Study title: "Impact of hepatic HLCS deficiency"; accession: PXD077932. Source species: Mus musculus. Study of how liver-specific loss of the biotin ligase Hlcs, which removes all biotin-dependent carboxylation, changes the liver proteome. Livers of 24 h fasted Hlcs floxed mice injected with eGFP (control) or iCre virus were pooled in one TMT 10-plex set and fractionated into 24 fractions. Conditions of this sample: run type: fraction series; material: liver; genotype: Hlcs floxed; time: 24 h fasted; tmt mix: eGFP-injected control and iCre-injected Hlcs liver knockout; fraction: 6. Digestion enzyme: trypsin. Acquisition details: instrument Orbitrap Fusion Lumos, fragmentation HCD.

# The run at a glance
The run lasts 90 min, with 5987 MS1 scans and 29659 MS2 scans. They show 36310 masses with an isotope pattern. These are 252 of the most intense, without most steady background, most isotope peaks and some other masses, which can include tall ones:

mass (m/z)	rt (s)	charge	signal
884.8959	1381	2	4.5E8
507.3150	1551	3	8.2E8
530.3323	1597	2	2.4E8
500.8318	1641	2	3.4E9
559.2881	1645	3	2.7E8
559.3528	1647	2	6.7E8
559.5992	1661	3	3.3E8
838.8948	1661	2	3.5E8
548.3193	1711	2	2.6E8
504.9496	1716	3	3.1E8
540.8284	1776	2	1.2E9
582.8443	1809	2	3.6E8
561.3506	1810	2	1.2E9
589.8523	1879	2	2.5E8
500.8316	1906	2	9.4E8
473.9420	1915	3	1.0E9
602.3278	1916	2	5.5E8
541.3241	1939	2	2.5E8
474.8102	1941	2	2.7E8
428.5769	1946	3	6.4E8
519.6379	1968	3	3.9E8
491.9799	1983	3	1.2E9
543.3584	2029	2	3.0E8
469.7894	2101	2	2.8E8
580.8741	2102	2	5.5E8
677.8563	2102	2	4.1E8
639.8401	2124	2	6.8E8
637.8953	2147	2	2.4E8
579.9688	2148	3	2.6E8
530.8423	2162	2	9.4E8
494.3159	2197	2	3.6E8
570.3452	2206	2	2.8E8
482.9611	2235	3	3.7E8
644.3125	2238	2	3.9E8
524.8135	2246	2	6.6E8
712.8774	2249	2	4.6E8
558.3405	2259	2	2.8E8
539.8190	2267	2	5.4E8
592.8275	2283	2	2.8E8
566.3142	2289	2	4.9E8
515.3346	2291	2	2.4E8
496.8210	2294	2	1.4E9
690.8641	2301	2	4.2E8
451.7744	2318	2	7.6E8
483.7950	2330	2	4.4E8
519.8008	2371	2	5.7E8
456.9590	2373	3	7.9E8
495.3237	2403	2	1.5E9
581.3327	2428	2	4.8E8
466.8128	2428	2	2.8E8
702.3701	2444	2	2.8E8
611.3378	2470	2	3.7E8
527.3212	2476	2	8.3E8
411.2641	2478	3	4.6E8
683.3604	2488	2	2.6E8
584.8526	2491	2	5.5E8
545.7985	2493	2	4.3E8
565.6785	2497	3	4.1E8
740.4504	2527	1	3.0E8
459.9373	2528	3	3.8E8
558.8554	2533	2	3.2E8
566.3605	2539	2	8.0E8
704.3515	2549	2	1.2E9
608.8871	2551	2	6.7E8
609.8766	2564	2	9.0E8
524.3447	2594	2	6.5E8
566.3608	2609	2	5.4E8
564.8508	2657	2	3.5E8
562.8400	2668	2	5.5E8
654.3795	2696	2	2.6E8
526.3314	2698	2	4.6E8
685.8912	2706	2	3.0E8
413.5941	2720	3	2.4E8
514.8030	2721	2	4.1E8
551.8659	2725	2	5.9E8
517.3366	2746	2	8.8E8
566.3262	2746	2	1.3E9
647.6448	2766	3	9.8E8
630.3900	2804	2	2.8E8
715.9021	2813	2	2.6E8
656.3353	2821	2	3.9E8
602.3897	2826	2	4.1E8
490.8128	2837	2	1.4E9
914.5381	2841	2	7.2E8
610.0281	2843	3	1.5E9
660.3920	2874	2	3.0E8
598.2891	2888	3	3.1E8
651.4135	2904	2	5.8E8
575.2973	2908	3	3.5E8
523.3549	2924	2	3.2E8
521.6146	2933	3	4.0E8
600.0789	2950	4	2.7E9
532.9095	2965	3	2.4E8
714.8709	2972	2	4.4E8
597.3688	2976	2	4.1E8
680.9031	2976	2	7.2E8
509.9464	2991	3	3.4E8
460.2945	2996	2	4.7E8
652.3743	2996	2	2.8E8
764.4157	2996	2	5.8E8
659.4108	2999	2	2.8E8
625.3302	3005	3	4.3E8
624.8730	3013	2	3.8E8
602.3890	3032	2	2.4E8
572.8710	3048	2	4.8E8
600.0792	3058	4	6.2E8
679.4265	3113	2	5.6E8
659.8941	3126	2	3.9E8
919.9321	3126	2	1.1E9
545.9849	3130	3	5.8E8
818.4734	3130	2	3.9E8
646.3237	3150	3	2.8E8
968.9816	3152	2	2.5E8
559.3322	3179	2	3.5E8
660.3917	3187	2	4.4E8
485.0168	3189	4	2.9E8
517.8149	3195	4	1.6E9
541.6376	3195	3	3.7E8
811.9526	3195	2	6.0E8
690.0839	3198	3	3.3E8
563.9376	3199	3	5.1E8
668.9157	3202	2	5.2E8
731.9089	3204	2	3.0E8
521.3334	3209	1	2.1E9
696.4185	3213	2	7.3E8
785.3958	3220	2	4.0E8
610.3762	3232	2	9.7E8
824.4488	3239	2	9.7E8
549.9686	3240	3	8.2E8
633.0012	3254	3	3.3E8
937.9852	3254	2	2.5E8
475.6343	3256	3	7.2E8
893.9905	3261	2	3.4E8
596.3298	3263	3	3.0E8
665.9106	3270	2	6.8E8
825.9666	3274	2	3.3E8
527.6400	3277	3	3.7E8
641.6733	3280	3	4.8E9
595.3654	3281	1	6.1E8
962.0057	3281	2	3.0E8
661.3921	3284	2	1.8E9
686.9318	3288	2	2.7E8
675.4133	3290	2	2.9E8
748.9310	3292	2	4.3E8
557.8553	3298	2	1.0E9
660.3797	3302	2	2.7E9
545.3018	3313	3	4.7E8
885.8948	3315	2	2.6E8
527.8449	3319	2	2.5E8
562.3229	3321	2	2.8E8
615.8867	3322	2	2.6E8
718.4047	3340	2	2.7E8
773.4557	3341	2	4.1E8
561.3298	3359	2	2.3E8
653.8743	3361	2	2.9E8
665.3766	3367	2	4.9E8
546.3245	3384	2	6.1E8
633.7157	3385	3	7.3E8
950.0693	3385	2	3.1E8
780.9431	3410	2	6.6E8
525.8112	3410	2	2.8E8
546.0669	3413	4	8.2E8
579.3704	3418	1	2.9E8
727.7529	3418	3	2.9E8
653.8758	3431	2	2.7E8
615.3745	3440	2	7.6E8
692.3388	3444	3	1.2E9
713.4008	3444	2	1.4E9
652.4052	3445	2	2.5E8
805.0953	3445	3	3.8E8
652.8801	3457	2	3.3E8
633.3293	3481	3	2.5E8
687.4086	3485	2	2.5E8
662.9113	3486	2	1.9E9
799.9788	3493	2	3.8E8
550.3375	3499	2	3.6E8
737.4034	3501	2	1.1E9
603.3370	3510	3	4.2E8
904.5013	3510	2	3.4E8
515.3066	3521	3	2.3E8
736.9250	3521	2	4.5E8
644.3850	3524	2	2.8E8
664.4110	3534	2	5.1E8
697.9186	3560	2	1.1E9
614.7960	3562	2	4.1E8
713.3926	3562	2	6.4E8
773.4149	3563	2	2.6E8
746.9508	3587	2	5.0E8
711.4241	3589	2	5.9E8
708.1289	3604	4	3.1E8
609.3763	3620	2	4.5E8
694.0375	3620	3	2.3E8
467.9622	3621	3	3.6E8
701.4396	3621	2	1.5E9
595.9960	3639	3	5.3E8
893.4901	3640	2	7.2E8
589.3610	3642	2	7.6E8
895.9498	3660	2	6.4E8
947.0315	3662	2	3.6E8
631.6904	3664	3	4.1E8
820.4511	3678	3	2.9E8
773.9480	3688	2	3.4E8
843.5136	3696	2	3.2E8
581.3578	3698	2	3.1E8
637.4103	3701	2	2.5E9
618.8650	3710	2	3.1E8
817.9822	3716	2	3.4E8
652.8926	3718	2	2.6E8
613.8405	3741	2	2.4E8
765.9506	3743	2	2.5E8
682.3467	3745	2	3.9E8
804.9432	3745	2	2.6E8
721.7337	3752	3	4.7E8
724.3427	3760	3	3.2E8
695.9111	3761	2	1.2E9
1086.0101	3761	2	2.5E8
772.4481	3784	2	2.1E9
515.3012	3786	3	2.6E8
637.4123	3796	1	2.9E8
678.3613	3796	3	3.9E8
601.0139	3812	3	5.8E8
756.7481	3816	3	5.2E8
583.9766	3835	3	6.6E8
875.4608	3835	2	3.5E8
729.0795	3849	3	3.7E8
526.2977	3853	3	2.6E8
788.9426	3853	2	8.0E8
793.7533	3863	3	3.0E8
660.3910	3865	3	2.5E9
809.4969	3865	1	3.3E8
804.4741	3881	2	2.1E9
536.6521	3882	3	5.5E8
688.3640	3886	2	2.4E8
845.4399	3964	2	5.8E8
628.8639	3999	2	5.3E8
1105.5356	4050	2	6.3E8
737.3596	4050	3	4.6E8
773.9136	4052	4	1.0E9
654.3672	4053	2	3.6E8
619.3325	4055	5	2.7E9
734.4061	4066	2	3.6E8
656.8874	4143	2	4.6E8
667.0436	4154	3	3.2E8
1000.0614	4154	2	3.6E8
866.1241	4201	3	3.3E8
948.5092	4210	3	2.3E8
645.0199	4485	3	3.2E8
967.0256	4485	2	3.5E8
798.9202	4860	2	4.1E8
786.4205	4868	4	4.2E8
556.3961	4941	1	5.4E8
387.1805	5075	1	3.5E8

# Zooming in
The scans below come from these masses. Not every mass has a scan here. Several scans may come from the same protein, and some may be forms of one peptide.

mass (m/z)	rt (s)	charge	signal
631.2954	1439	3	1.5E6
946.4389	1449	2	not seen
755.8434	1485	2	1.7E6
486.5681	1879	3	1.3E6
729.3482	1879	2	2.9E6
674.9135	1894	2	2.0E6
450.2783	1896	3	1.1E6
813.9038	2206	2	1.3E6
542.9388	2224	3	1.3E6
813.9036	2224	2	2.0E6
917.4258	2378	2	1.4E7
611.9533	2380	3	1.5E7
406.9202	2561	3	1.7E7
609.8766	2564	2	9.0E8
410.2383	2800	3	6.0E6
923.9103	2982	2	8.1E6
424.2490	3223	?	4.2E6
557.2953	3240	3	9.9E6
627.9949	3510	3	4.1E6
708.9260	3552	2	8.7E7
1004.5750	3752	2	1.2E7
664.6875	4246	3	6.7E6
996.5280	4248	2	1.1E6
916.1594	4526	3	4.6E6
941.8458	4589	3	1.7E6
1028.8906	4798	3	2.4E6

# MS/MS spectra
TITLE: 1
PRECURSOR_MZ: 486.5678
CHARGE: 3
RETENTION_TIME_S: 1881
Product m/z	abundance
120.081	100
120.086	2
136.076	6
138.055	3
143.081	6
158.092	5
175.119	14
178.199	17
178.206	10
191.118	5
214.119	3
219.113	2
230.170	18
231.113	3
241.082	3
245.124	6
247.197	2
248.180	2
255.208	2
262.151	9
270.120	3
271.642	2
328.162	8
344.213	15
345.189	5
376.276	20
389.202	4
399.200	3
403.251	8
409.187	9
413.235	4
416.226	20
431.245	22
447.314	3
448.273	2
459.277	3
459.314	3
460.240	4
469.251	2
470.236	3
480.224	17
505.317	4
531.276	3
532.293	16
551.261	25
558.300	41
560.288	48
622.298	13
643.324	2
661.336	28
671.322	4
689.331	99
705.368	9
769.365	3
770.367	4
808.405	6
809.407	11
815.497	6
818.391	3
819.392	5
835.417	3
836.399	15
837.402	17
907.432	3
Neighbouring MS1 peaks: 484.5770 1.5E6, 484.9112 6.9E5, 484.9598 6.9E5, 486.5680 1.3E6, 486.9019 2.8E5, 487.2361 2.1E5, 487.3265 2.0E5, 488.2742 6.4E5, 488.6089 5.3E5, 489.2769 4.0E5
ID: [TMT6plex]-NSEEFAAAM[Oxidation]SR
P(correct): 99%
From: Apolipoprotein B-100 (Apob, E9Q414)
Peak assignments: 120.081 is imm(F) | 143.081 is internal AA | 158.092 is y1-NH3 | 175.119 is y1 | 191.118 is internal FA-CO | 214.119 is internal AAA | 219.113 is internal FA | 230.170 is cleaved tag | 245.124 is y2-NH3 | 262.151 is y2 | 344.213 is b1 | 345.189 is y3-CH4SO | 403.251 is a2 | 409.187 is y3 | 413.235 is b2-H2O | 416.226 is y4-CH4SO | 431.245 is b2 | 480.224 is y4 | 532.293 is a3 | 551.261 is y5 | 558.300 is y6-CH4SO | 560.288 is b3 | 622.298 is y6 | 661.336 is a4 | 671.322 is b4-H2O | 689.331 is b4 | 705.368 is y7-CH4SO | 769.365 is y7 | 808.405 is a5 | 818.391 is b5-H2O | 836.399 is b5 | 907.432 is b6

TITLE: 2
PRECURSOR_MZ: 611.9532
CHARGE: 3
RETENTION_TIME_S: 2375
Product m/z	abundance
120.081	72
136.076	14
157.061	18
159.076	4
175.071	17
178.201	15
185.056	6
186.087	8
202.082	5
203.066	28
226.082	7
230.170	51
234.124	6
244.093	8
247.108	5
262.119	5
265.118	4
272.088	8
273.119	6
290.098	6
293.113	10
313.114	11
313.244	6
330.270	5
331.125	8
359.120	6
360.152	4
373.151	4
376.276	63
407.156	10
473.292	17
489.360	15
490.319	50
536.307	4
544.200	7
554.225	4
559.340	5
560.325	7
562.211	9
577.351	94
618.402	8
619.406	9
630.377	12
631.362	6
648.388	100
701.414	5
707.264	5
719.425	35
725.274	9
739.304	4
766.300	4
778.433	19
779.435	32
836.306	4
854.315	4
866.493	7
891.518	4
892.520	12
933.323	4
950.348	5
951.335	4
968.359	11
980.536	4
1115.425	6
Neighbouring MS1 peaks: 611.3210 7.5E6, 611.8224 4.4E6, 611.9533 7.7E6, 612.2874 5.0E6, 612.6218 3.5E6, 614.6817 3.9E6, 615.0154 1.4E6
ID: SDSSGQYENFAASNK[TMT6plex]
P(correct): 99%
From: Apolipoprotein B-100 (Apob, E9Q414)
Peak assignments: 120.081 is imm(F) | 136.076 is imm(Y) | 159.076 is internal AS | 175.071 is a2 | 185.056 is b2-H2O | 186.087 is internal GQ | 202.082 is internal SN | 203.066 is b2 | 226.082 is internal EN-H2O | 230.170 is cleaved tag | 234.124 is internal NF-CO | 244.093 is internal EN | 262.119 is internal NF | 265.118 is internal YE-CO | 272.088 is b3-H2O | 273.119 is internal SGQ | 290.098 is b3 | 293.113 is internal YE | 359.120 is b4-H2O | 360.152 is internal SSGQ | 376.276 is y1 | 407.156 is internal YEN | 473.292 is y2-NH3 | 490.319 is y2 | 544.200 is b6-H2O | 554.225 is internal YENF | 559.340 is y3-H2O | 560.325 is y3-NH3 | 562.211 is b6 | 577.351 is y3 | 630.377 is y4-H2O | 631.362 is y4-NH3 | 648.388 is y4 | 701.414 is y5-H2O | 707.264 is b7-H2O | 719.425 is y5 | 725.274 is b7 | 836.306 is b8-H2O | 854.315 is b8 | 866.493 is y6 | 950.348 is b9-H2O | 951.335 is b9-NH3 | 968.359 is b9 | 980.536 is y7 | 1115.425 is b10

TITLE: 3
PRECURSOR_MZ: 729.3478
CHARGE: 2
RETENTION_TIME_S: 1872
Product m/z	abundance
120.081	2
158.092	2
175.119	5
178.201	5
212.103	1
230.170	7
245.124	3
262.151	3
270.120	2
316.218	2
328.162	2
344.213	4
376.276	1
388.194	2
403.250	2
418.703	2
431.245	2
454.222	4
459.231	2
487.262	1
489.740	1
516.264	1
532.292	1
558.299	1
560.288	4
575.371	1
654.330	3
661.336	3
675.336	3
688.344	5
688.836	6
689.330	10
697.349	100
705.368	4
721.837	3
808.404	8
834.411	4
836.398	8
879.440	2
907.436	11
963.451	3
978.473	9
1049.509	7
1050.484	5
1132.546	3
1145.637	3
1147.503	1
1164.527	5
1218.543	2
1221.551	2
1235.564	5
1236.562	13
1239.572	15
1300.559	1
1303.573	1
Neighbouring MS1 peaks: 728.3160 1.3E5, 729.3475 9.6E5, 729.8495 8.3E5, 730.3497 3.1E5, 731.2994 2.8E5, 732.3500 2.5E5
Same neutral mass as scan 1, in a different charge state and at about the same time. Shared peaks include that scan's b1, b2, b3, b4, b5, b6, y1 and y2.
ID: [TMT6plex]-NSEEFAAAM[Oxidation]SR
P(correct): 99%
From: Apolipoprotein B-100 (Apob, E9Q414)
Peak assignments: 120.081 is imm(F) | 158.092 is y1-NH3 | 175.119 is y1 | 230.170 is cleaved tag | 245.124 is y2-NH3 | 262.151 is y2 | 316.218 is a1 | 344.213 is b1 | 403.250 is a2 | 431.245 is b2 | 487.262 is y5-CH4SO | 532.292 is a3 | 558.299 is y6-CH4SO | 560.288 is b3 | 661.336 is a4 | 689.330 is b4 | 697.349 is parent-CH4SO++ | 705.368 is y7-CH4SO | 808.404 is a5 | 834.411 is y8-CH4SO | 836.398 is b5 | 879.440 is a6 | 907.436 is b6 | 963.451 is y9-CH4SO | 978.473 is b7 | 1049.509 is b8 | 1050.484 is y10-CH4SO | 1132.546 is b9-CH4SO

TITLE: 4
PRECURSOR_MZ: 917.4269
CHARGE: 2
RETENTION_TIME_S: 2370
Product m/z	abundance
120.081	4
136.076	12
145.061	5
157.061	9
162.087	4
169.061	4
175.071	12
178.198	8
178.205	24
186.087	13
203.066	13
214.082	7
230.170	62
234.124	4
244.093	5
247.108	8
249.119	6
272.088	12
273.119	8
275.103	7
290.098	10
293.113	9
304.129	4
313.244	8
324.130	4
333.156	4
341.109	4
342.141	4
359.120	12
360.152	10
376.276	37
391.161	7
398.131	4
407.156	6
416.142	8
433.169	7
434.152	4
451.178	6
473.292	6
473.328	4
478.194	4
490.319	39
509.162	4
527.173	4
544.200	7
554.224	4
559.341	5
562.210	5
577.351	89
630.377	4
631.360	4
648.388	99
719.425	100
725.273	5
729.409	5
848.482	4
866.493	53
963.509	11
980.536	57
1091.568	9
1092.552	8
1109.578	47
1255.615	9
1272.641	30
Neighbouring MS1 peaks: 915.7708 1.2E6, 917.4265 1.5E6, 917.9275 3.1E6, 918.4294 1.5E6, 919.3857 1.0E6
Same neutral mass as scan 2, in a different charge state and at about the same time. Recurring here: that scan's b7, y1, y2, y3, y4, y5, y6 and y7.
ID: SDSSGQYENFAASNK[TMT6plex]
P(correct): 99%
From: Apolipoprotein B-100 (Apob, E9Q414)
Peak assignments: 120.081 is imm(F) | 136.076 is imm(Y) | 145.061 is internal SG | 175.071 is a2 | 186.087 is internal GQ | 203.066 is b2 | 230.170 is cleaved tag | 244.093 is internal EN | 272.088 is b3-H2O | 273.119 is internal SGQ | 275.103 is internal YE-H2O | 290.098 is b3 | 293.113 is internal YE | 333.156 is internal NFA | 359.120 is b4-H2O | 360.152 is internal SSGQ | 376.276 is y1 | 391.161 is internal ENF | 407.156 is internal YEN | 416.142 is b5-H2O | 434.152 is b5 | 473.292 is y2-NH3 | 478.194 is internal GQYE | 490.319 is y2 | 544.200 is b6-H2O | 554.224 is internal YENF | 559.341 is y3-H2O | 562.210 is b6 | 577.351 is y3 | 630.377 is y4-H2O | 631.360 is y4-NH3 | 648.388 is y4 | 719.425 is y5 | 725.273 is b7 | 848.482 is y6-H2O | 866.493 is y6 | 963.509 is y7-NH3 | 980.536 is y7 | 1091.568 is y8-H2O | 1092.552 is y8-NH3 | 1109.578 is y8 | 1255.615 is y9-NH3 | 1272.641 is y9

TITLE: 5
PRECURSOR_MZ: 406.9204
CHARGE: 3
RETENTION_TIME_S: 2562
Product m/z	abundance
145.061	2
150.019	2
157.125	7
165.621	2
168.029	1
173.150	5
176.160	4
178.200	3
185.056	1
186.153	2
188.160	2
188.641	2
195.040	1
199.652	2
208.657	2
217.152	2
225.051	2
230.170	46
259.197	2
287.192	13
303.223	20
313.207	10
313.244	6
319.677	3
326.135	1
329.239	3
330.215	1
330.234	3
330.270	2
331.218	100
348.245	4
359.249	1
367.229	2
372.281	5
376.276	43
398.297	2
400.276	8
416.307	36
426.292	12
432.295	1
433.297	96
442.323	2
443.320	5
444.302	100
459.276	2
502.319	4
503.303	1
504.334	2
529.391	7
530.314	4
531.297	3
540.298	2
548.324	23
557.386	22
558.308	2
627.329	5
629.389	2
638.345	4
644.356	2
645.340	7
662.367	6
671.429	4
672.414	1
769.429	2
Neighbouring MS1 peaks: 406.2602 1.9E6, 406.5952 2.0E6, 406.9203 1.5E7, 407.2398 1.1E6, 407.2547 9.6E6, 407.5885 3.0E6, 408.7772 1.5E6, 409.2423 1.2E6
ID: [TMT6plex]-GLSLADGK[TMT6plex]
P(correct): 90%
From: Collagen alpha-2(XI) chain (Col11a2, Q64739)
Peak assignments: 188.641 is y1++ | 217.152 is y2++ | 230.170 is cleaved tag | 259.197 is a1 | 287.192 is b1 | 359.249 is y1-NH3 | 372.281 is a2 | 376.276 is y1 | 400.276 is b2 | 433.297 is y2 | 530.314 is y3-H2O | 531.297 is y3-NH3 | 548.324 is y3 | 671.429 is b5

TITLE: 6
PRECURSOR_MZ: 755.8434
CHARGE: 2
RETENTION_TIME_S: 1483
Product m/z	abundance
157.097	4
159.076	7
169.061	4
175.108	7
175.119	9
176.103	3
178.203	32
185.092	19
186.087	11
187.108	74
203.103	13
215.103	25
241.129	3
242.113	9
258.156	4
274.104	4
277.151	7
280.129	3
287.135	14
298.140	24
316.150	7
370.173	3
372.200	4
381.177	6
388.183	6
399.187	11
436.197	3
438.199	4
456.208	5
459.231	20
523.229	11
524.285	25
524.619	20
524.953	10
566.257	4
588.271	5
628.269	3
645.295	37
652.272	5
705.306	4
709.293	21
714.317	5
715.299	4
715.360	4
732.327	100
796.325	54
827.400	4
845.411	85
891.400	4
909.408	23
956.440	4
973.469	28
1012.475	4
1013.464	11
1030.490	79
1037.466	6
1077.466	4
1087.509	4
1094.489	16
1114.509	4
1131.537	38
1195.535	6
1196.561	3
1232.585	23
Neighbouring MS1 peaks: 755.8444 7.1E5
ID: DVTTGQLSGESNM[Oxidation]R
P(correct): 99%
From: Apolipoprotein B-100 (Apob, E9Q414)
Peak assignments: 175.119 is y1 | 187.108 is a2 | 215.103 is b2 | 258.156 is y2-CH4SO | 274.104 is internal SGE | 287.135 is internal TGQ | 298.140 is b3-H2O | 316.150 is b3 | 372.200 is y3-CH4SO | 388.183 is internal TTGQ | 399.187 is b4-H2O | 436.197 is y3 | 456.208 is b5-H2O | 459.231 is y4-CH4SO | 523.229 is y4 | 588.271 is y5-CH4SO | 645.295 is y6-CH4SO | 652.272 is y5 | 709.293 is y6 | 715.360 is b7 | 732.327 is y7-CH4SO | 796.325 is y7 | 845.411 is y8-CH4SO | 891.400 is y8-H2O | 909.408 is y8 | 973.469 is y9-CH4SO | 1030.490 is y10-CH4SO | 1037.466 is y9 | 1077.466 is y10-NH3 | 1094.489 is y10 | 1131.537 is y11-CH4SO | 1195.535 is y11 | 1232.585 is y12-CH4SO

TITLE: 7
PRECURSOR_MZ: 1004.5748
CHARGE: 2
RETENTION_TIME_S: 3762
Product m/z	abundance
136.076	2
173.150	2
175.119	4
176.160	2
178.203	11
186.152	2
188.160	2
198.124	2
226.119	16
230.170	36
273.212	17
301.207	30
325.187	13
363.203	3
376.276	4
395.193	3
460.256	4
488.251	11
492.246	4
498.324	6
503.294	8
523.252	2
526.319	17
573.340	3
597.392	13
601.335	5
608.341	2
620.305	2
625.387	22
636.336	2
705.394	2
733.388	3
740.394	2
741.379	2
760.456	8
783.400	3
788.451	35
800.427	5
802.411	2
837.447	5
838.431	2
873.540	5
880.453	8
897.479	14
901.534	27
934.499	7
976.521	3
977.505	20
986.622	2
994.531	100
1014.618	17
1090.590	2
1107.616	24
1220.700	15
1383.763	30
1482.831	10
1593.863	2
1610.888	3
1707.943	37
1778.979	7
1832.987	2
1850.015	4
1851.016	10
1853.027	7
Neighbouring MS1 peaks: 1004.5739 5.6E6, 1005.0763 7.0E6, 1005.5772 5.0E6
ID: [TMT6plex]-APQVYILPPPAEQLSR
P(correct): 99%
From: Immunoglobulin heavy constant gamma 2B (Ighg2b, P01867)
Peak assignments: 136.076 is imm(Y) | 175.119 is y1 | 198.124 is internal PQ-CO | 226.119 is internal PQ | 230.170 is cleaved tag | 273.212 is a1 | 301.207 is b1 | 325.187 is internal PQV | 363.203 is internal PPPA | 395.193 is internal PPAE | 488.251 is internal PQVY | 492.246 is internal PPPAE | 498.324 is a3 | 503.294 is y4 | 523.252 is internal PPAEQ | 526.319 is b3 | 597.392 is a4 | 601.335 is internal PQVYI | 620.305 is internal PPPAEQ | 625.387 is b4 | 636.336 is internal PPAEQL | 760.456 is a5 | 783.400 is y7-NH3 | 788.451 is b5 | 800.427 is y7 | 873.540 is a6 | 880.453 is y8-NH3 | 897.479 is y8 | 901.534 is b6 | 976.521 is y9-H2O | 977.505 is y9-NH3 | 986.622 is a7 | 994.531 is y9 | 1014.618 is b7 | 1090.590 is y10-NH3 | 1107.616 is y10 | 1220.700 is y11 | 1383.763 is y12 | 1482.831 is y13 | 1593.863 is y14-NH3 | 1610.888 is y14 | 1707.943 is y15

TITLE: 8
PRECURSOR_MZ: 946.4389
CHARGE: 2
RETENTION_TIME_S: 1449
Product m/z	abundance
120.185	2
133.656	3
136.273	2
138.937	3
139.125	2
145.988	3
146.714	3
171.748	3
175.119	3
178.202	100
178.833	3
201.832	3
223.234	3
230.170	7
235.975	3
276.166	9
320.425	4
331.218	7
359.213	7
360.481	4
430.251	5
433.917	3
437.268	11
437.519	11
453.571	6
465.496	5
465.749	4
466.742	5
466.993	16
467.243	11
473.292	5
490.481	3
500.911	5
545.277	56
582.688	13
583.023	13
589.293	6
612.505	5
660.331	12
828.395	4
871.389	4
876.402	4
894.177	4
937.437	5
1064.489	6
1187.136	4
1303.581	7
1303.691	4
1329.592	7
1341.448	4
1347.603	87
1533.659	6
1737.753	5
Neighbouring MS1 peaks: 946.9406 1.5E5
ID: [TMT6plex]-EADPGETSSEAPSETR
P(correct): 99%
From: 1-phosphatidylinositol 4,5-bisphosphate phosphodiesterase beta-1 (Plcb1, Q9Z1B3)
Peak assignments: 175.119 is y1 | 230.170 is cleaved tag | 276.166 is y2 | 331.218 is a1 | 359.213 is b1 | 430.251 is b2 | 545.277 is b3 | 589.293 is y5 | 660.331 is y6 | 828.395 is b6 | 876.402 is y8 | 937.437 is parent-H2O++ | 1064.489 is y10 | 1303.581 is b11 | 1329.592 is y13-H2O | 1347.603 is y13 | 1533.659 is y15

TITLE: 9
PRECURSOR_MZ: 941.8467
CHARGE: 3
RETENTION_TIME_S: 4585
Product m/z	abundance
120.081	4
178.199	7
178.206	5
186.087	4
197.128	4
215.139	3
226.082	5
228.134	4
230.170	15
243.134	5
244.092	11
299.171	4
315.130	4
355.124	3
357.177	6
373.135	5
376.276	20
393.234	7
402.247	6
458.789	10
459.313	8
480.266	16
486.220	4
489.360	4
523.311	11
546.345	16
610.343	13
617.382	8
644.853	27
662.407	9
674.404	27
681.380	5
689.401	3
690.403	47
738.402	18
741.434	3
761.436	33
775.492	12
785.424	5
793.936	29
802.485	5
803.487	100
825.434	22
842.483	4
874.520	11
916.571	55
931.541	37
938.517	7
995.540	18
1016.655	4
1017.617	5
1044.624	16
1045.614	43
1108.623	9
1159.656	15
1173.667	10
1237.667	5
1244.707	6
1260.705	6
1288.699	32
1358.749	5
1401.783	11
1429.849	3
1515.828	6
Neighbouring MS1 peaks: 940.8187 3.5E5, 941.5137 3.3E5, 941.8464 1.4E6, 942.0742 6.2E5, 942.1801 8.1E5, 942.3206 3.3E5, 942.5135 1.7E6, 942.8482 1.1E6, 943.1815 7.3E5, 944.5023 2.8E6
ID: [TMT6plex]-YSPLLLENELNAELGLSGASM[Oxidation]K[TMT6plex]
P(correct): 99%
From: Apolipoprotein B-100 (Apob, E9Q414)
Peak assignments: 186.087 is internal NA | 215.139 is internal LE-CO | 226.082 is internal EN-H2O | 228.134 is internal LN | 230.170 is cleaved tag | 243.134 is internal LE | 244.092 is internal EN | 299.171 is internal LNA | 315.130 is internal NAE | 355.124 is internal ENE-H2O | 357.177 is internal LEN | 373.135 is internal ENE | 376.276 is y1 | 393.234 is b1 | 459.313 is y2-CH4SO | 480.266 is b2 | 486.220 is internal LENE | 523.311 is y2 | 546.345 is y3-CH4SO | 610.343 is y3 | 617.382 is y4-CH4SO | 662.407 is a4 | 674.404 is y5-CH4SO | 681.380 is y4 | 690.403 is b4 | 738.402 is y5 | 761.436 is y6-CH4SO | 775.492 is a5 | 803.487 is b5 | 825.434 is y6 | 874.520 is y7-CH4SO | 916.571 is b6 | 931.541 is y8-CH4SO | 938.517 is y7 | 995.540 is y8 | 1017.617 is a7 | 1044.624 is y9-CH4SO | 1045.614 is b7 | 1108.623 is y9 | 1159.656 is b8 | 1173.667 is y10-CH4SO | 1237.667 is y10 | 1244.707 is y11-CH4SO | 1260.705 is a9 | 1288.699 is b9 | 1358.749 is y12-CH4SO | 1401.783 is b10 | 1515.828 is b11

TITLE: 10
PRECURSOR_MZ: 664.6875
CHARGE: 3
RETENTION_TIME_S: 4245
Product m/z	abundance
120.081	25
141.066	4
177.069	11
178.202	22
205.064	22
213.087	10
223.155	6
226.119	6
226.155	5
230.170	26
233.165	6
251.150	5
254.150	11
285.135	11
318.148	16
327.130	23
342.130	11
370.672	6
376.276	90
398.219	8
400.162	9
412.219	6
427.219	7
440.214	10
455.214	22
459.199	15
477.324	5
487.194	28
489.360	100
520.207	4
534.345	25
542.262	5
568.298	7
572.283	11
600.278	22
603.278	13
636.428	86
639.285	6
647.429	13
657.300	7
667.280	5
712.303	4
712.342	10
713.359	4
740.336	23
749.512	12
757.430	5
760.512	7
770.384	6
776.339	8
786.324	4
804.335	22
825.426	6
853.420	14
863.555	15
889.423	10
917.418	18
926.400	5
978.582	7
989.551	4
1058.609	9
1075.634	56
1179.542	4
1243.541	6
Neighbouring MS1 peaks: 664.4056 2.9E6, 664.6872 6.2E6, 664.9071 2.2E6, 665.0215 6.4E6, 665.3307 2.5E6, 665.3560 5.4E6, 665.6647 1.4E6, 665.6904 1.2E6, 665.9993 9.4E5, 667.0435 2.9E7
ID: M[Oxidation]GLSDFHIPDNLFLK[TMT6plex]
P(correct): 99%
From: Apolipoprotein B-100 (Apob, E9Q414)
Peak assignments: 120.081 is imm(F) | 141.066 is b2-CH4SO | 177.069 is a2 | 205.064 is b2 | 213.087 is internal PD | 223.155 is internal HI-CO | 230.170 is cleaved tag | 251.150 is internal HI | 254.150 is b3-CH4SO | 285.135 is internal FH | 318.148 is b3 | 327.130 is internal PDN | 376.276 is y1 | 398.219 is internal FHI | 400.162 is internal DFH | 440.214 is internal IPDN | 487.194 is internal SDFH | 489.360 is y2 | 520.207 is b5 | 603.278 is b6-CH4SO | 636.428 is y3 | 639.285 is a6 | 667.280 is b6 | 740.336 is b7-CH4SO | 749.512 is y4 | 776.339 is a7 | 786.324 is b7-H2O | 804.335 is b7 | 853.420 is b8-CH4SO | 863.555 is y5 | 889.423 is a8 | 917.418 is b8 | 978.582 is y6 | 1058.609 is y7-NH3 | 1075.634 is y7 | 1179.542 is b11-CH4SO | 1243.541 is b11

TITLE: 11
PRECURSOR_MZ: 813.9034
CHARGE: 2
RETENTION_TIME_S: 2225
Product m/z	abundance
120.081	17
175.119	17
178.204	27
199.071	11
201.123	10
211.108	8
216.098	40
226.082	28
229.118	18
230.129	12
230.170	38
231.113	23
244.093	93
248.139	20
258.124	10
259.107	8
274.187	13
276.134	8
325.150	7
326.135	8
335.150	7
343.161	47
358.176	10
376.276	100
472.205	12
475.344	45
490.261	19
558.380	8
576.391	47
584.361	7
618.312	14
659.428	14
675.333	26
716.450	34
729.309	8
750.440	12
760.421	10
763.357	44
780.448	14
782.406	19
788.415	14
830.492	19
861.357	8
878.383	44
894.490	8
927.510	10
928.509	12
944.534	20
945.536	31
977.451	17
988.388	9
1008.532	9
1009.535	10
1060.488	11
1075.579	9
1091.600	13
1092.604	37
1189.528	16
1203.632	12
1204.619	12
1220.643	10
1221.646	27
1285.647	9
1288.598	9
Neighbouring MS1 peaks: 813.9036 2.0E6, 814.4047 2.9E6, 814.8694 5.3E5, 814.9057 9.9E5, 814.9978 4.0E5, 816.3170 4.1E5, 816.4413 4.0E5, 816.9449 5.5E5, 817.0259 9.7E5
ID: NEVEFNNGM[Oxidation]TVK[TMT6plex]
P(correct): 99%
From: Apolipoprotein B-100 (Apob, E9Q414)
Peak assignments: 120.081 is imm(F) | 216.098 is a2 | 226.082 is b2-H2O | 230.170 is cleaved tag | 244.093 is b2 | 325.150 is b3-H2O | 326.135 is b3-NH3 | 343.161 is b3 | 376.276 is y1 | 472.205 is b4 | 475.344 is y2 | 558.380 is y3-H2O | 576.391 is y3 | 659.428 is y4-CH4SO | 716.450 is y5-CH4SO | 780.448 is y5 | 830.492 is y6-CH4SO | 894.490 is y6 | 944.534 is y7-CH4SO | 1008.532 is y7 | 1009.535 is y7 isotope | 1091.600 is y8-CH4SO | 1220.643 is y9-CH4SO

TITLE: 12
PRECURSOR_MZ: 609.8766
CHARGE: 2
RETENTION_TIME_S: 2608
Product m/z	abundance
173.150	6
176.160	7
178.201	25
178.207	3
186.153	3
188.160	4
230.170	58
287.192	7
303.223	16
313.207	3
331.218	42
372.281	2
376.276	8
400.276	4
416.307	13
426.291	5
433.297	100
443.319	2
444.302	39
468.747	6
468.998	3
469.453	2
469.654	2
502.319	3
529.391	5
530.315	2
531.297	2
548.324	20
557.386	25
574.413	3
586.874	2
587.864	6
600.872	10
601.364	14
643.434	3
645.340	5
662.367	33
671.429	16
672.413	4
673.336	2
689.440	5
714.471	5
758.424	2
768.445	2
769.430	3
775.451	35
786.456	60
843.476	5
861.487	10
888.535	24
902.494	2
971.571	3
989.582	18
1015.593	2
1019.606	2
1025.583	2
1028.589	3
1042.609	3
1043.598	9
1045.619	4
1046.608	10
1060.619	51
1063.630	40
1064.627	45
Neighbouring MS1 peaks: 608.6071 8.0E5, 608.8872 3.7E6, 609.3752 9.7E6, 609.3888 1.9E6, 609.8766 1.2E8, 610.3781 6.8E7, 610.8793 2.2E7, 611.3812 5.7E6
Same neutral mass as scan 5, in a different charge state. Shared peaks include scan 5's b1, b2, b5, y1, y2 and y3.
ID: [TMT6plex]-GLSLADGK[TMT6plex]
P(correct): 90%
From: Collagen alpha-2(XI) chain (Col11a2, Q64739)
Peak assignments: 230.170 is cleaved tag | 287.192 is b1 | 372.281 is a2 | 376.276 is y1 | 400.276 is b2 | 433.297 is y2 | 530.315 is y3-H2O | 531.297 is y3-NH3 | 548.324 is y3 | 600.872 is parent-H2O++ | 601.364 is parent-NH3++ | 643.434 is a5 | 671.429 is b5 | 768.445 is b6-H2O | 786.456 is b6 | 843.476 is b7

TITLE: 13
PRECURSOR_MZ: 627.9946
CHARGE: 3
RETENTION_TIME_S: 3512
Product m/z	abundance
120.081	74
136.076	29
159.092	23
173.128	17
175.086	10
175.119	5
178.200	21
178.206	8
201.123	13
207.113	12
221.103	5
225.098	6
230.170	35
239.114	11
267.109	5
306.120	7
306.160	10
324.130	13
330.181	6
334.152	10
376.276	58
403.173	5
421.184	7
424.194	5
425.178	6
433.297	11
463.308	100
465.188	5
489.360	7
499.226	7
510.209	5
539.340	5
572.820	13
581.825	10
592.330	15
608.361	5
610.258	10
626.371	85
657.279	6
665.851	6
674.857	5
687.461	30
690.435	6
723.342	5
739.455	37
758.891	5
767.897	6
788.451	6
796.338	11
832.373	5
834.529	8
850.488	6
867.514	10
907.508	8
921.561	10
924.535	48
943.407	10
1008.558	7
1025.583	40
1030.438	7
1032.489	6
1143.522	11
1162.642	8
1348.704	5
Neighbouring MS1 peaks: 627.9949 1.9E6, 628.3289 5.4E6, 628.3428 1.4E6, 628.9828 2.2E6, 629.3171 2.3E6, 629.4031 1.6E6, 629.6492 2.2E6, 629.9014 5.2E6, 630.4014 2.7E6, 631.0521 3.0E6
ID: LSFWGEHTGQLYSK[TMT6plex]
P(correct): 99%
From: Apolipoprotein B-100 (Apob, E9Q414)
Peak assignments: 120.081 is imm(F) | 136.076 is imm(Y) | 159.092 is imm(W) | 173.128 is a2 | 201.123 is b2 | 221.103 is internal HT-H2O | 230.170 is cleaved tag | 239.114 is internal HT | 267.109 is internal EH | 306.120 is internal GEH-H2O | 306.160 is internal FW-CO | 324.130 is internal GEH | 330.181 is b3-H2O | 334.152 is internal FW | 376.276 is y1 | 421.184 is internal SFW | 424.194 is internal HTGQ | 425.178 is internal GEHT | 463.308 is y2 | 499.226 is b9-H2O++ | 510.209 is internal WGEH | 572.820 is y8-H2O++ | 581.825 is y8++ | 608.361 is y3-H2O | 626.371 is y3 | 665.851 is y10-H2O++ | 674.857 is y10++ | 739.455 is y4 | 758.891 is y11-H2O++ | 767.897 is y11++ | 850.488 is y5-NH3 | 867.514 is y5 | 907.508 is y6-NH3 | 924.535 is y6 | 1008.558 is y7-NH3 | 1025.583 is y7 | 1143.522 is b10 | 1162.642 is y8 | 1348.704 is y10

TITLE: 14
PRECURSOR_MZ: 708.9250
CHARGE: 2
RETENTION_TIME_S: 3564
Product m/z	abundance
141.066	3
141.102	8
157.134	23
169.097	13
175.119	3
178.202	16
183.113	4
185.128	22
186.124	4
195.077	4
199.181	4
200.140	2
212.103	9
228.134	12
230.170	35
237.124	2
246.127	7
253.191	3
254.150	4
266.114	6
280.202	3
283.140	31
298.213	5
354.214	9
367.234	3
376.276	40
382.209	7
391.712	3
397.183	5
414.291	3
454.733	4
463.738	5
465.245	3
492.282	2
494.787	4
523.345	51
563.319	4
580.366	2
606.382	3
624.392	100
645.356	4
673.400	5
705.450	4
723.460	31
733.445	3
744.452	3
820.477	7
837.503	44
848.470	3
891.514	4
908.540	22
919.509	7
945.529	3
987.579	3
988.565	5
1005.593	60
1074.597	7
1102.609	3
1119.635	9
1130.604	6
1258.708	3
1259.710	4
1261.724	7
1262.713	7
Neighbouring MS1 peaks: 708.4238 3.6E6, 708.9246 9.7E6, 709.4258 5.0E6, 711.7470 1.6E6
ID: ALINPANVTFK[TMT6plex]
P(correct): 99%
From: Acyl-protein thioesterase 1 (Lypla1, P97823)
Peak assignments: 141.102 is internal PA-CO | 157.134 is a2 | 169.097 is internal PA | 185.128 is b2 | 200.140 is internal IN-CO | 212.103 is internal NP | 228.134 is internal IN | 230.170 is cleaved tag | 280.202 is b3-H2O | 283.140 is internal NPA | 298.213 is b3 | 376.276 is y1 | 382.209 is internal PANV | 397.183 is internal NPAN | 492.282 is b5-NH3 | 494.787 is y7-NH3++ | 523.345 is y2 | 563.319 is b6-NH3 | 606.382 is y3-H2O | 624.392 is y3 | 673.400 is y10++ | 705.450 is y4-H2O | 723.460 is y4 | 820.477 is y5-NH3 | 837.503 is y5 | 891.514 is y6-NH3 | 908.540 is y6 | 987.579 is y7-H2O | 988.565 is y7-NH3 | 1005.593 is y7 | 1102.609 is y8-NH3 | 1119.635 is y8

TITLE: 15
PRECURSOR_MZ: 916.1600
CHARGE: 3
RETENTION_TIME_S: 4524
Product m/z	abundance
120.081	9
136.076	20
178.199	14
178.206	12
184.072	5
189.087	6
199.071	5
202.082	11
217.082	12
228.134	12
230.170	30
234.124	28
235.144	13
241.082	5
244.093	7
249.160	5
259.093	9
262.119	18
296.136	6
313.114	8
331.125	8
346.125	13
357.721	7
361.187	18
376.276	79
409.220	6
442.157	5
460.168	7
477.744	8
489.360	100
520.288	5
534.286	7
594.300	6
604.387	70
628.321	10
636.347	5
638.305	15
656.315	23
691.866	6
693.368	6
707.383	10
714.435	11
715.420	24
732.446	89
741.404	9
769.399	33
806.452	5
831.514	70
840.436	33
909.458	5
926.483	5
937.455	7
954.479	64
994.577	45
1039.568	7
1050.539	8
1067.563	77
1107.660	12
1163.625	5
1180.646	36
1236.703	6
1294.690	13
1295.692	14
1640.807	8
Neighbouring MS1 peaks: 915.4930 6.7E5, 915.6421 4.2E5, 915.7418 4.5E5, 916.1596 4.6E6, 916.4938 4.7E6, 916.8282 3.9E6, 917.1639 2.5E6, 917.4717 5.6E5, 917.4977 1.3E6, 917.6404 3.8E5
ID: NFVASHIANILNSEELYVQDLK[TMT6plex]
P(correct): 99%
From: Apolipoprotein B-100 (Apob, E9Q414)
Peak assignments: 120.081 is imm(F) | 136.076 is imm(Y) | 184.072 is internal NS-H2O | 189.087 is internal SE-CO | 199.071 is internal SE-H2O | 202.082 is internal NS | 217.082 is internal SE | 228.134 is internal NI | 230.170 is cleaved tag | 234.124 is a2 | 241.082 is internal EE-H2O | 244.093 is internal QD | 259.093 is internal EE | 262.119 is b2 | 296.136 is internal ASH | 313.114 is internal NSE-H2O | 331.125 is internal NSE | 346.125 is internal SEE | 357.721 is y4-H2O++ | 361.187 is b3 | 376.276 is y1 | 409.220 is internal ASHI | 460.168 is internal NSEE | 477.744 is b9++ | 489.360 is y2 | 534.286 is b10++ | 604.387 is y3 | 628.321 is a6 | 638.305 is b6-H2O | 656.315 is b6 | 714.435 is y4-H2O | 715.420 is y4-NH3 | 732.446 is y4 | 741.404 is a7 | 769.399 is b7 | 831.514 is y5 | 840.436 is b8 | 926.483 is a9 | 937.455 is b9-NH3 | 954.479 is b9 | 994.577 is y6 | 1039.568 is a10 | 1050.539 is b10-NH3 | 1067.563 is b10 | 1107.660 is y7 | 1163.625 is b11-NH3 | 1180.646 is b11 | 1236.703 is y8 | 1294.690 is b12 | 1295.692 is b12 isotope

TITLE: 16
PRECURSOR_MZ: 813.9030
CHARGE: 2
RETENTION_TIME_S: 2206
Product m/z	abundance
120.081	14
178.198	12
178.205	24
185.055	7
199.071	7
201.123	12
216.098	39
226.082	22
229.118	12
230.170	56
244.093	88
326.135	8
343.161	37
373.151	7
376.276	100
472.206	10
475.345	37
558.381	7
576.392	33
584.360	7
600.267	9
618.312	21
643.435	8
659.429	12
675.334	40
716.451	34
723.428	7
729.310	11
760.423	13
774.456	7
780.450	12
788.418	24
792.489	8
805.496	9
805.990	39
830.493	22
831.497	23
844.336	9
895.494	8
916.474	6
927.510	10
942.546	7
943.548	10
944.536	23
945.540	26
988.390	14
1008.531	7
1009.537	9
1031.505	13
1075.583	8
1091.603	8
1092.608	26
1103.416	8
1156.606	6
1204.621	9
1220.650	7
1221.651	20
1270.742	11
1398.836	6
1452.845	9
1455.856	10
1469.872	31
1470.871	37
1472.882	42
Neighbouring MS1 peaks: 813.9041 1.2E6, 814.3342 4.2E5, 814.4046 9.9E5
Same precursor as scan 11 and at about the same time. Recurring here: that scan's b2, b3, b4, y1, y2, y3, y5 and y7.
ID: NEVEFNNGM[Oxidation]TVK[TMT6plex]
P(correct): 99%
From: Apolipoprotein B-100 (Apob, E9Q414)
Peak assignments: 120.081 is imm(F) | 216.098 is a2 | 226.082 is b2-H2O | 230.170 is cleaved tag | 244.093 is b2 | 326.135 is b3-NH3 | 343.161 is b3 | 376.276 is y1 | 472.206 is b4 | 475.345 is y2 | 558.381 is y3-H2O | 576.392 is y3 | 659.429 is y4-CH4SO | 716.451 is y5-CH4SO | 723.428 is y4 | 780.450 is y5 | 830.493 is y6-CH4SO | 831.497 is y6-CH4SO isotope | 944.536 is y7-CH4SO | 945.540 is y7-CH4SO isotope | 1008.531 is y7 | 1091.603 is y8-CH4SO | 1220.650 is y9-CH4SO

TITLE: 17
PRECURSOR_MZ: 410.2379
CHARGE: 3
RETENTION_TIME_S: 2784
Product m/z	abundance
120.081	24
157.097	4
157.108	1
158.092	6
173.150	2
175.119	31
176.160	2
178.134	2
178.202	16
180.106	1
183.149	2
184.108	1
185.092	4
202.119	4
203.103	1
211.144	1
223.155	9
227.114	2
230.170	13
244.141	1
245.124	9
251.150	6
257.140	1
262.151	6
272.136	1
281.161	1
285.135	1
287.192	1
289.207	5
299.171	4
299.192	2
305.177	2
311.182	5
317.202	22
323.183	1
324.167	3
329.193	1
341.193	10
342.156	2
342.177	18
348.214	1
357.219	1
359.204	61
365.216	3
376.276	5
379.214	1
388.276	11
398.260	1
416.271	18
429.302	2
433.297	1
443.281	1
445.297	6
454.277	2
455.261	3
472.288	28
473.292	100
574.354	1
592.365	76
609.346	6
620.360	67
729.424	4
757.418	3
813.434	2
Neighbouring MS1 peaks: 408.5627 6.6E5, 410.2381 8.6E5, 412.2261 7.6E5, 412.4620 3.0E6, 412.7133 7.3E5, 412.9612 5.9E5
ID: [TMT6plex]-SVGFHLPSR
P(correct): 99%
From: Apolipoprotein B-100 (Apob, E9Q414)
Peak assignments: 120.081 is imm(F) | 157.097 is internal VG | 157.108 is y1-H2O | 158.092 is y1-NH3 | 175.119 is y1 | 180.106 is y3++ | 183.149 is internal LP-CO | 185.092 is internal PS | 211.144 is internal LP | 223.155 is internal HL-CO | 230.170 is cleaved tag | 244.141 is y2-H2O | 245.124 is y2-NH3 | 251.150 is internal HL | 257.140 is internal FH-CO | 262.151 is y2 | 285.135 is internal FH | 289.207 is a1 | 305.177 is y5++ | 317.202 is b1 | 341.193 is y3-H2O | 342.156 is internal GFH | 342.177 is y3-NH3 | 359.204 is y3 | 379.214 is b5++ | 388.276 is a2 | 398.260 is b2-H2O | 416.271 is b2 | 445.297 is a3 | 454.277 is y4-H2O | 455.261 is y4-NH3 | 472.288 is y4 | 473.292 is b3 | 592.365 is a4 | 609.346 is y5 | 620.360 is b4 | 729.424 is a5 | 757.418 is b5 | 813.434 is y7

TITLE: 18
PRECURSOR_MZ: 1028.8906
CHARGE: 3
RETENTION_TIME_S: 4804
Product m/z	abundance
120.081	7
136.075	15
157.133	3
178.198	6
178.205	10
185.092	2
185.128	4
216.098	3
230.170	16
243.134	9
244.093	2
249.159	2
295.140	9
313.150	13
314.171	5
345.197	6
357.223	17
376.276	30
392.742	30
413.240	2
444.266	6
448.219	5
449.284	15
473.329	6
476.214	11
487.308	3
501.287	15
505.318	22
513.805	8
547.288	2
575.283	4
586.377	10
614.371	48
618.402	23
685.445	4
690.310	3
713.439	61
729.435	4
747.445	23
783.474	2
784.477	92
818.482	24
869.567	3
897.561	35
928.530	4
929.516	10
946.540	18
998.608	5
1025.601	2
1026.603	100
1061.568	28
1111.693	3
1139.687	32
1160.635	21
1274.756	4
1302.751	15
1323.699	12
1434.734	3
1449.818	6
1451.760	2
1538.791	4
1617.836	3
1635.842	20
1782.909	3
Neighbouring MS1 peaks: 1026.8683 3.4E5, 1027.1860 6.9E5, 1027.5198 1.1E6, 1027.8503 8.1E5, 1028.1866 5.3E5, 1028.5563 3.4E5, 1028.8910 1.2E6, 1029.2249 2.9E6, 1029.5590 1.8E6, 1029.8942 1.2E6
ID: [TMT6plex]-DVGIVALEIYFPSQYVDQAELEK[TMT6plex]
P(correct): 99%
From: Hydroxymethylglutaryl-CoA synthase, cytoplasmic (Hmgcs1, Q8JZK9)
Peak assignments: 120.081 is imm(F) | 136.075 is imm(Y) | 157.133 is internal AL-CO | 185.092 is internal PS | 185.128 is internal AL | 216.098 is internal SQ | 230.170 is cleaved tag | 243.134 is internal LE | 244.093 is internal DQ | 295.140 is internal PSQ-H2O | 313.150 is internal PSQ | 314.171 is internal ALE | 345.197 is b1 | 376.276 is y1 | 413.240 is internal VALE | 444.266 is b2 | 476.214 is internal PSQY | 487.308 is y2-H2O | 501.287 is b3 | 505.318 is y2 | 575.283 is internal PSQYV | 586.377 is a4 | 614.371 is b4 | 618.402 is y3 | 685.445 is a5 | 690.310 is internal PSQYVD | 713.439 is b5 | 729.435 is y4-H2O | 747.445 is y4 | 784.477 is b6 | 818.482 is y5 | 869.567 is a7 | 897.561 is b7 | 928.530 is y6-H2O | 929.516 is y6-NH3 | 946.540 is y6 | 998.608 is a8 | 1026.603 is b8 | 1061.568 is y7 | 1111.693 is a9 | 1139.687 is b9 | 1160.635 is y8 | 1274.756 is a10 | 1302.751 is b10 | 1323.699 is y9 | 1434.734 is y10-NH3 | 1449.818 is b11 | 1451.760 is y10 | 1538.791 is y11 | 1617.836 is y12-H2O | 1635.842 is y12 | 1782.909 is y13

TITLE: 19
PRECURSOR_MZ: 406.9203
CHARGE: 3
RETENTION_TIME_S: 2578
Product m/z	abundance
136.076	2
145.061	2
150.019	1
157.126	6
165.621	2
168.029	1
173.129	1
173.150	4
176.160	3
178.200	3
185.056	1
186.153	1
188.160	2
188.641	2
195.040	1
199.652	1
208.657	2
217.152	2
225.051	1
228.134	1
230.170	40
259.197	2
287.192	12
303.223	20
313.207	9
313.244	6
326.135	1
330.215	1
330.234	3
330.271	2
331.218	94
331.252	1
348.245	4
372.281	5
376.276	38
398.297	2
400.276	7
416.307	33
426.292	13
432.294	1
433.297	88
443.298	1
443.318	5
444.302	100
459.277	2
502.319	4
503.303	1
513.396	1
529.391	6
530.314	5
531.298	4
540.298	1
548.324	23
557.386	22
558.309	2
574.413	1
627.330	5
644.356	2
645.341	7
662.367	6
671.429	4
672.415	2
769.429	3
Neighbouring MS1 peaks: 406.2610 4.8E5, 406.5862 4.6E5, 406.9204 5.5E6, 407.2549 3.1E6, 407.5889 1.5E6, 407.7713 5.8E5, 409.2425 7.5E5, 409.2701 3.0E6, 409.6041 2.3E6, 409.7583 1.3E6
Same precursor as scan 5 and at about the same time. Shared peaks include scan 5's b1, b2, b5, y1, y1++, y2, y2++ and y3.
ID: [TMT6plex]-GLSLADGK[TMT6plex]
P(correct): 90%
From: Collagen alpha-2(XI) chain (Col11a2, Q64739)
Peak assignments: 188.641 is y1++ | 217.152 is y2++ | 230.170 is cleaved tag | 259.197 is a1 | 287.192 is b1 | 372.281 is a2 | 376.276 is y1 | 400.276 is b2 | 433.297 is y2 | 530.314 is y3-H2O | 531.298 is y3-NH3 | 548.324 is y3 | 671.429 is b5

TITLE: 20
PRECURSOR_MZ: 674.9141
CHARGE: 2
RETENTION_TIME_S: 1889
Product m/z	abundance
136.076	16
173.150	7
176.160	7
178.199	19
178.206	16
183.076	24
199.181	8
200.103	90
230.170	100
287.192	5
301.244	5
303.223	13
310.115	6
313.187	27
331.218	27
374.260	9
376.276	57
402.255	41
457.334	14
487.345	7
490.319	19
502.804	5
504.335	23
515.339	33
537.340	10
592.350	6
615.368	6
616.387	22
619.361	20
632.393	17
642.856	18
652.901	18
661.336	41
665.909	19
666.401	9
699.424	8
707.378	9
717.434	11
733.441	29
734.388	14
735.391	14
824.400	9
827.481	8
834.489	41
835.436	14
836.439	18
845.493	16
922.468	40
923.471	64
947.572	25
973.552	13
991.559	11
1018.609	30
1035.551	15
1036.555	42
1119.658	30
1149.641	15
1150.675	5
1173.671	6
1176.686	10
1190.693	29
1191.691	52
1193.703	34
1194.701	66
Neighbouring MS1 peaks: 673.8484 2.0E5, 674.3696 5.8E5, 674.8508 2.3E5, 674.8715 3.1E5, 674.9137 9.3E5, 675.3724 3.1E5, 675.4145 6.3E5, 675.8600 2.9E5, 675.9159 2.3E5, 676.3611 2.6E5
ID: [TMT6plex]-TALTTQQK[TMT6plex]
P(correct): 99%
From: Acyl-protein thioesterase 1 (Lypla1, P97823)
Peak assignments: 230.170 is cleaved tag | 303.223 is a1 | 331.218 is b1 | 374.260 is a2 | 376.276 is y1 | 402.255 is b2 | 487.345 is a3 | 504.335 is y2 | 515.339 is b3 | 615.368 is y3-NH3 | 616.387 is b4 | 632.393 is y3 | 665.909 is parent-H2O++ | 666.401 is parent-NH3++ | 699.424 is b5-H2O | 717.434 is b5 | 733.441 is y4 | 827.481 is b6-H2O | 834.489 is y5 | 845.493 is b6 | 947.572 is y6 | 973.552 is b7 | 1018.609 is y7

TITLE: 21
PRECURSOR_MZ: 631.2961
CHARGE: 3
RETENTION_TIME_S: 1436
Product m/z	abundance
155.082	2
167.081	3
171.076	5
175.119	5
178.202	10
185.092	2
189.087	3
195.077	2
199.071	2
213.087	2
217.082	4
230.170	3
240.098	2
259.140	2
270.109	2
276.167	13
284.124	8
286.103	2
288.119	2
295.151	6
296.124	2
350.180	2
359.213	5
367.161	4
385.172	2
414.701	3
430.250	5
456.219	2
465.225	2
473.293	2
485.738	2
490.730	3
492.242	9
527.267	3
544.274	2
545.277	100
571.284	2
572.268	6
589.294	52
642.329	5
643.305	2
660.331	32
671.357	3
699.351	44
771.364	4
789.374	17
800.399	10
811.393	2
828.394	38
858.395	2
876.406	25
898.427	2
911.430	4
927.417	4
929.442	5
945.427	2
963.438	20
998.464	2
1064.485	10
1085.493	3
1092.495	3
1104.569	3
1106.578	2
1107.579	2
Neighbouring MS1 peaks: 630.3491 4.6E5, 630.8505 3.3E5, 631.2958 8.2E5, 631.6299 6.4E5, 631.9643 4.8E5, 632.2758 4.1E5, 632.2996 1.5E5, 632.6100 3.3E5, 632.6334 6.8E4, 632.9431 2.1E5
The same neutral mass as scan 8, in a different charge state and at about the same time. Recurring here: that scan's b3, b6, y1, y2, y5, y6, y8 and y10.
ID: [TMT6plex]-EADPGETSSEAPSETR
P(correct): 99%
From: 1-phosphatidylinositol 4,5-bisphosphate phosphodiesterase beta-1 (Plcb1, Q9Z1B3)
Peak assignments: 155.082 is internal PG | 167.081 is internal PS-H2O | 171.076 is internal TS-H2O | 175.119 is y1 | 185.092 is internal PS | 189.087 is internal TS | 199.071 is internal SE-H2O | 213.087 is internal DP | 217.082 is internal SE | 230.170 is cleaved tag | 259.140 is y2-NH3 | 270.109 is internal DPG | 276.167 is y2 | 284.124 is internal ADP | 288.119 is internal GET | 295.151 is y5++ | 359.213 is b1 | 385.172 is internal PGET | 430.250 is b2 | 492.242 is y4 | 527.267 is b3-H2O | 545.277 is b3 | 571.284 is y5-H2O | 572.268 is y5-NH3 | 589.294 is y5 | 642.329 is b4 | 643.305 is y6-NH3 | 660.331 is y6 | 671.357 is a5 | 699.351 is b5 | 771.364 is y7-H2O | 789.374 is y7 | 800.399 is a6 | 828.394 is b6 | 858.395 is y8-H2O | 876.406 is y8 | 911.430 is b7-H2O | 929.442 is b7 | 945.427 is y9-H2O | 963.438 is y9 | 998.464 is b8-H2O | 1064.485 is y10 | 1085.493 is b9-H2O

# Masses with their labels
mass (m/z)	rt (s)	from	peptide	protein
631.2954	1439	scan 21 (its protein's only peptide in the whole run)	[TMT6plex]-EADPGETSSEAPSETR	Plcb1 (rests on one peptide)
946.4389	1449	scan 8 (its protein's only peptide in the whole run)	[TMT6plex]-EADPGETSSEAPSETR	Plcb1 (rests on one peptide)
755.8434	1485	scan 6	DVTTGQLSGESNM[Oxidation]R	Apob
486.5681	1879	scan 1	[TMT6plex]-NSEEFAAAM[Oxidation]SR	Apob
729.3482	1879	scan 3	[TMT6plex]-NSEEFAAAM[Oxidation]SR	Apob
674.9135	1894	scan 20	[TMT6plex]-TALTTQQK[TMT6plex]	Lypla1
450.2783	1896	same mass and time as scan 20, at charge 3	[TMT6plex]-TALTTQQK[TMT6plex]	Lypla1
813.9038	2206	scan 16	NEVEFNNGM[Oxidation]TVK[TMT6plex]	Apob
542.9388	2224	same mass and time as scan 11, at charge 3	NEVEFNNGM[Oxidation]TVK[TMT6plex]	Apob
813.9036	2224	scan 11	NEVEFNNGM[Oxidation]TVK[TMT6plex]	Apob
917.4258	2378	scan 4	SDSSGQYENFAASNK[TMT6plex]	Apob
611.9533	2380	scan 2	SDSSGQYENFAASNK[TMT6plex]	Apob
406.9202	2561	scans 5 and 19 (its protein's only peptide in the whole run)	[TMT6plex]-GLSLADGK[TMT6plex]	Col11a2 (rests on one peptide)
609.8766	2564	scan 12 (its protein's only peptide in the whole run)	[TMT6plex]-GLSLADGK[TMT6plex]	Col11a2 (rests on one peptide)
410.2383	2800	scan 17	[TMT6plex]-SVGFHLPSR	Apob
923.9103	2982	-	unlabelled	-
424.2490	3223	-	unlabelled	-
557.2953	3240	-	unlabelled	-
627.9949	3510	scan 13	LSFWGEHTGQLYSK[TMT6plex]	Apob
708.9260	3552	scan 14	ALINPANVTFK[TMT6plex]	Lypla1
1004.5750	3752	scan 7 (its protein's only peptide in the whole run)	[TMT6plex]-APQVYILPPPAEQLSR	Ighg2b (rests on one peptide)
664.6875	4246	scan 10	M[Oxidation]GLSDFHIPDNLFLK[TMT6plex]	Apob
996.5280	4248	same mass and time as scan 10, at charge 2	M[Oxidation]GLSDFHIPDNLFLK[TMT6plex]	Apob
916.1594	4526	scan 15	NFVASHIANILNSEELYVQDLK[TMT6plex]	Apob
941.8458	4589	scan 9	[TMT6plex]-YSPLLLENELNAELGLSGASM[Oxidation]K[TMT6plex]	Apob
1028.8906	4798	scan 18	[TMT6plex]-DVGIVALEIYFPSQYVDQAELEK[TMT6plex]	Hmgcs1

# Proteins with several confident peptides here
- Scans 1, 2, 3, 4, 6, 9, 10, 11, 13, 15, 16 and 17: 9 peptides of Apolipoprotein B-100 (Apob, E9Q414). These scans cover residues 118-128, 591-612, 1266-1280, 1325-1333, 1508-1521, 1572-1586, 1662-1683, 1918-1931 and 2859-2870 of its 4505 residues.
- Scans 14 and 20: 2 peptides of Acyl-protein thioesterase 1 (Lypla1, P97823). These scans cover residues 128-135 and 191-201 of its 230 residues.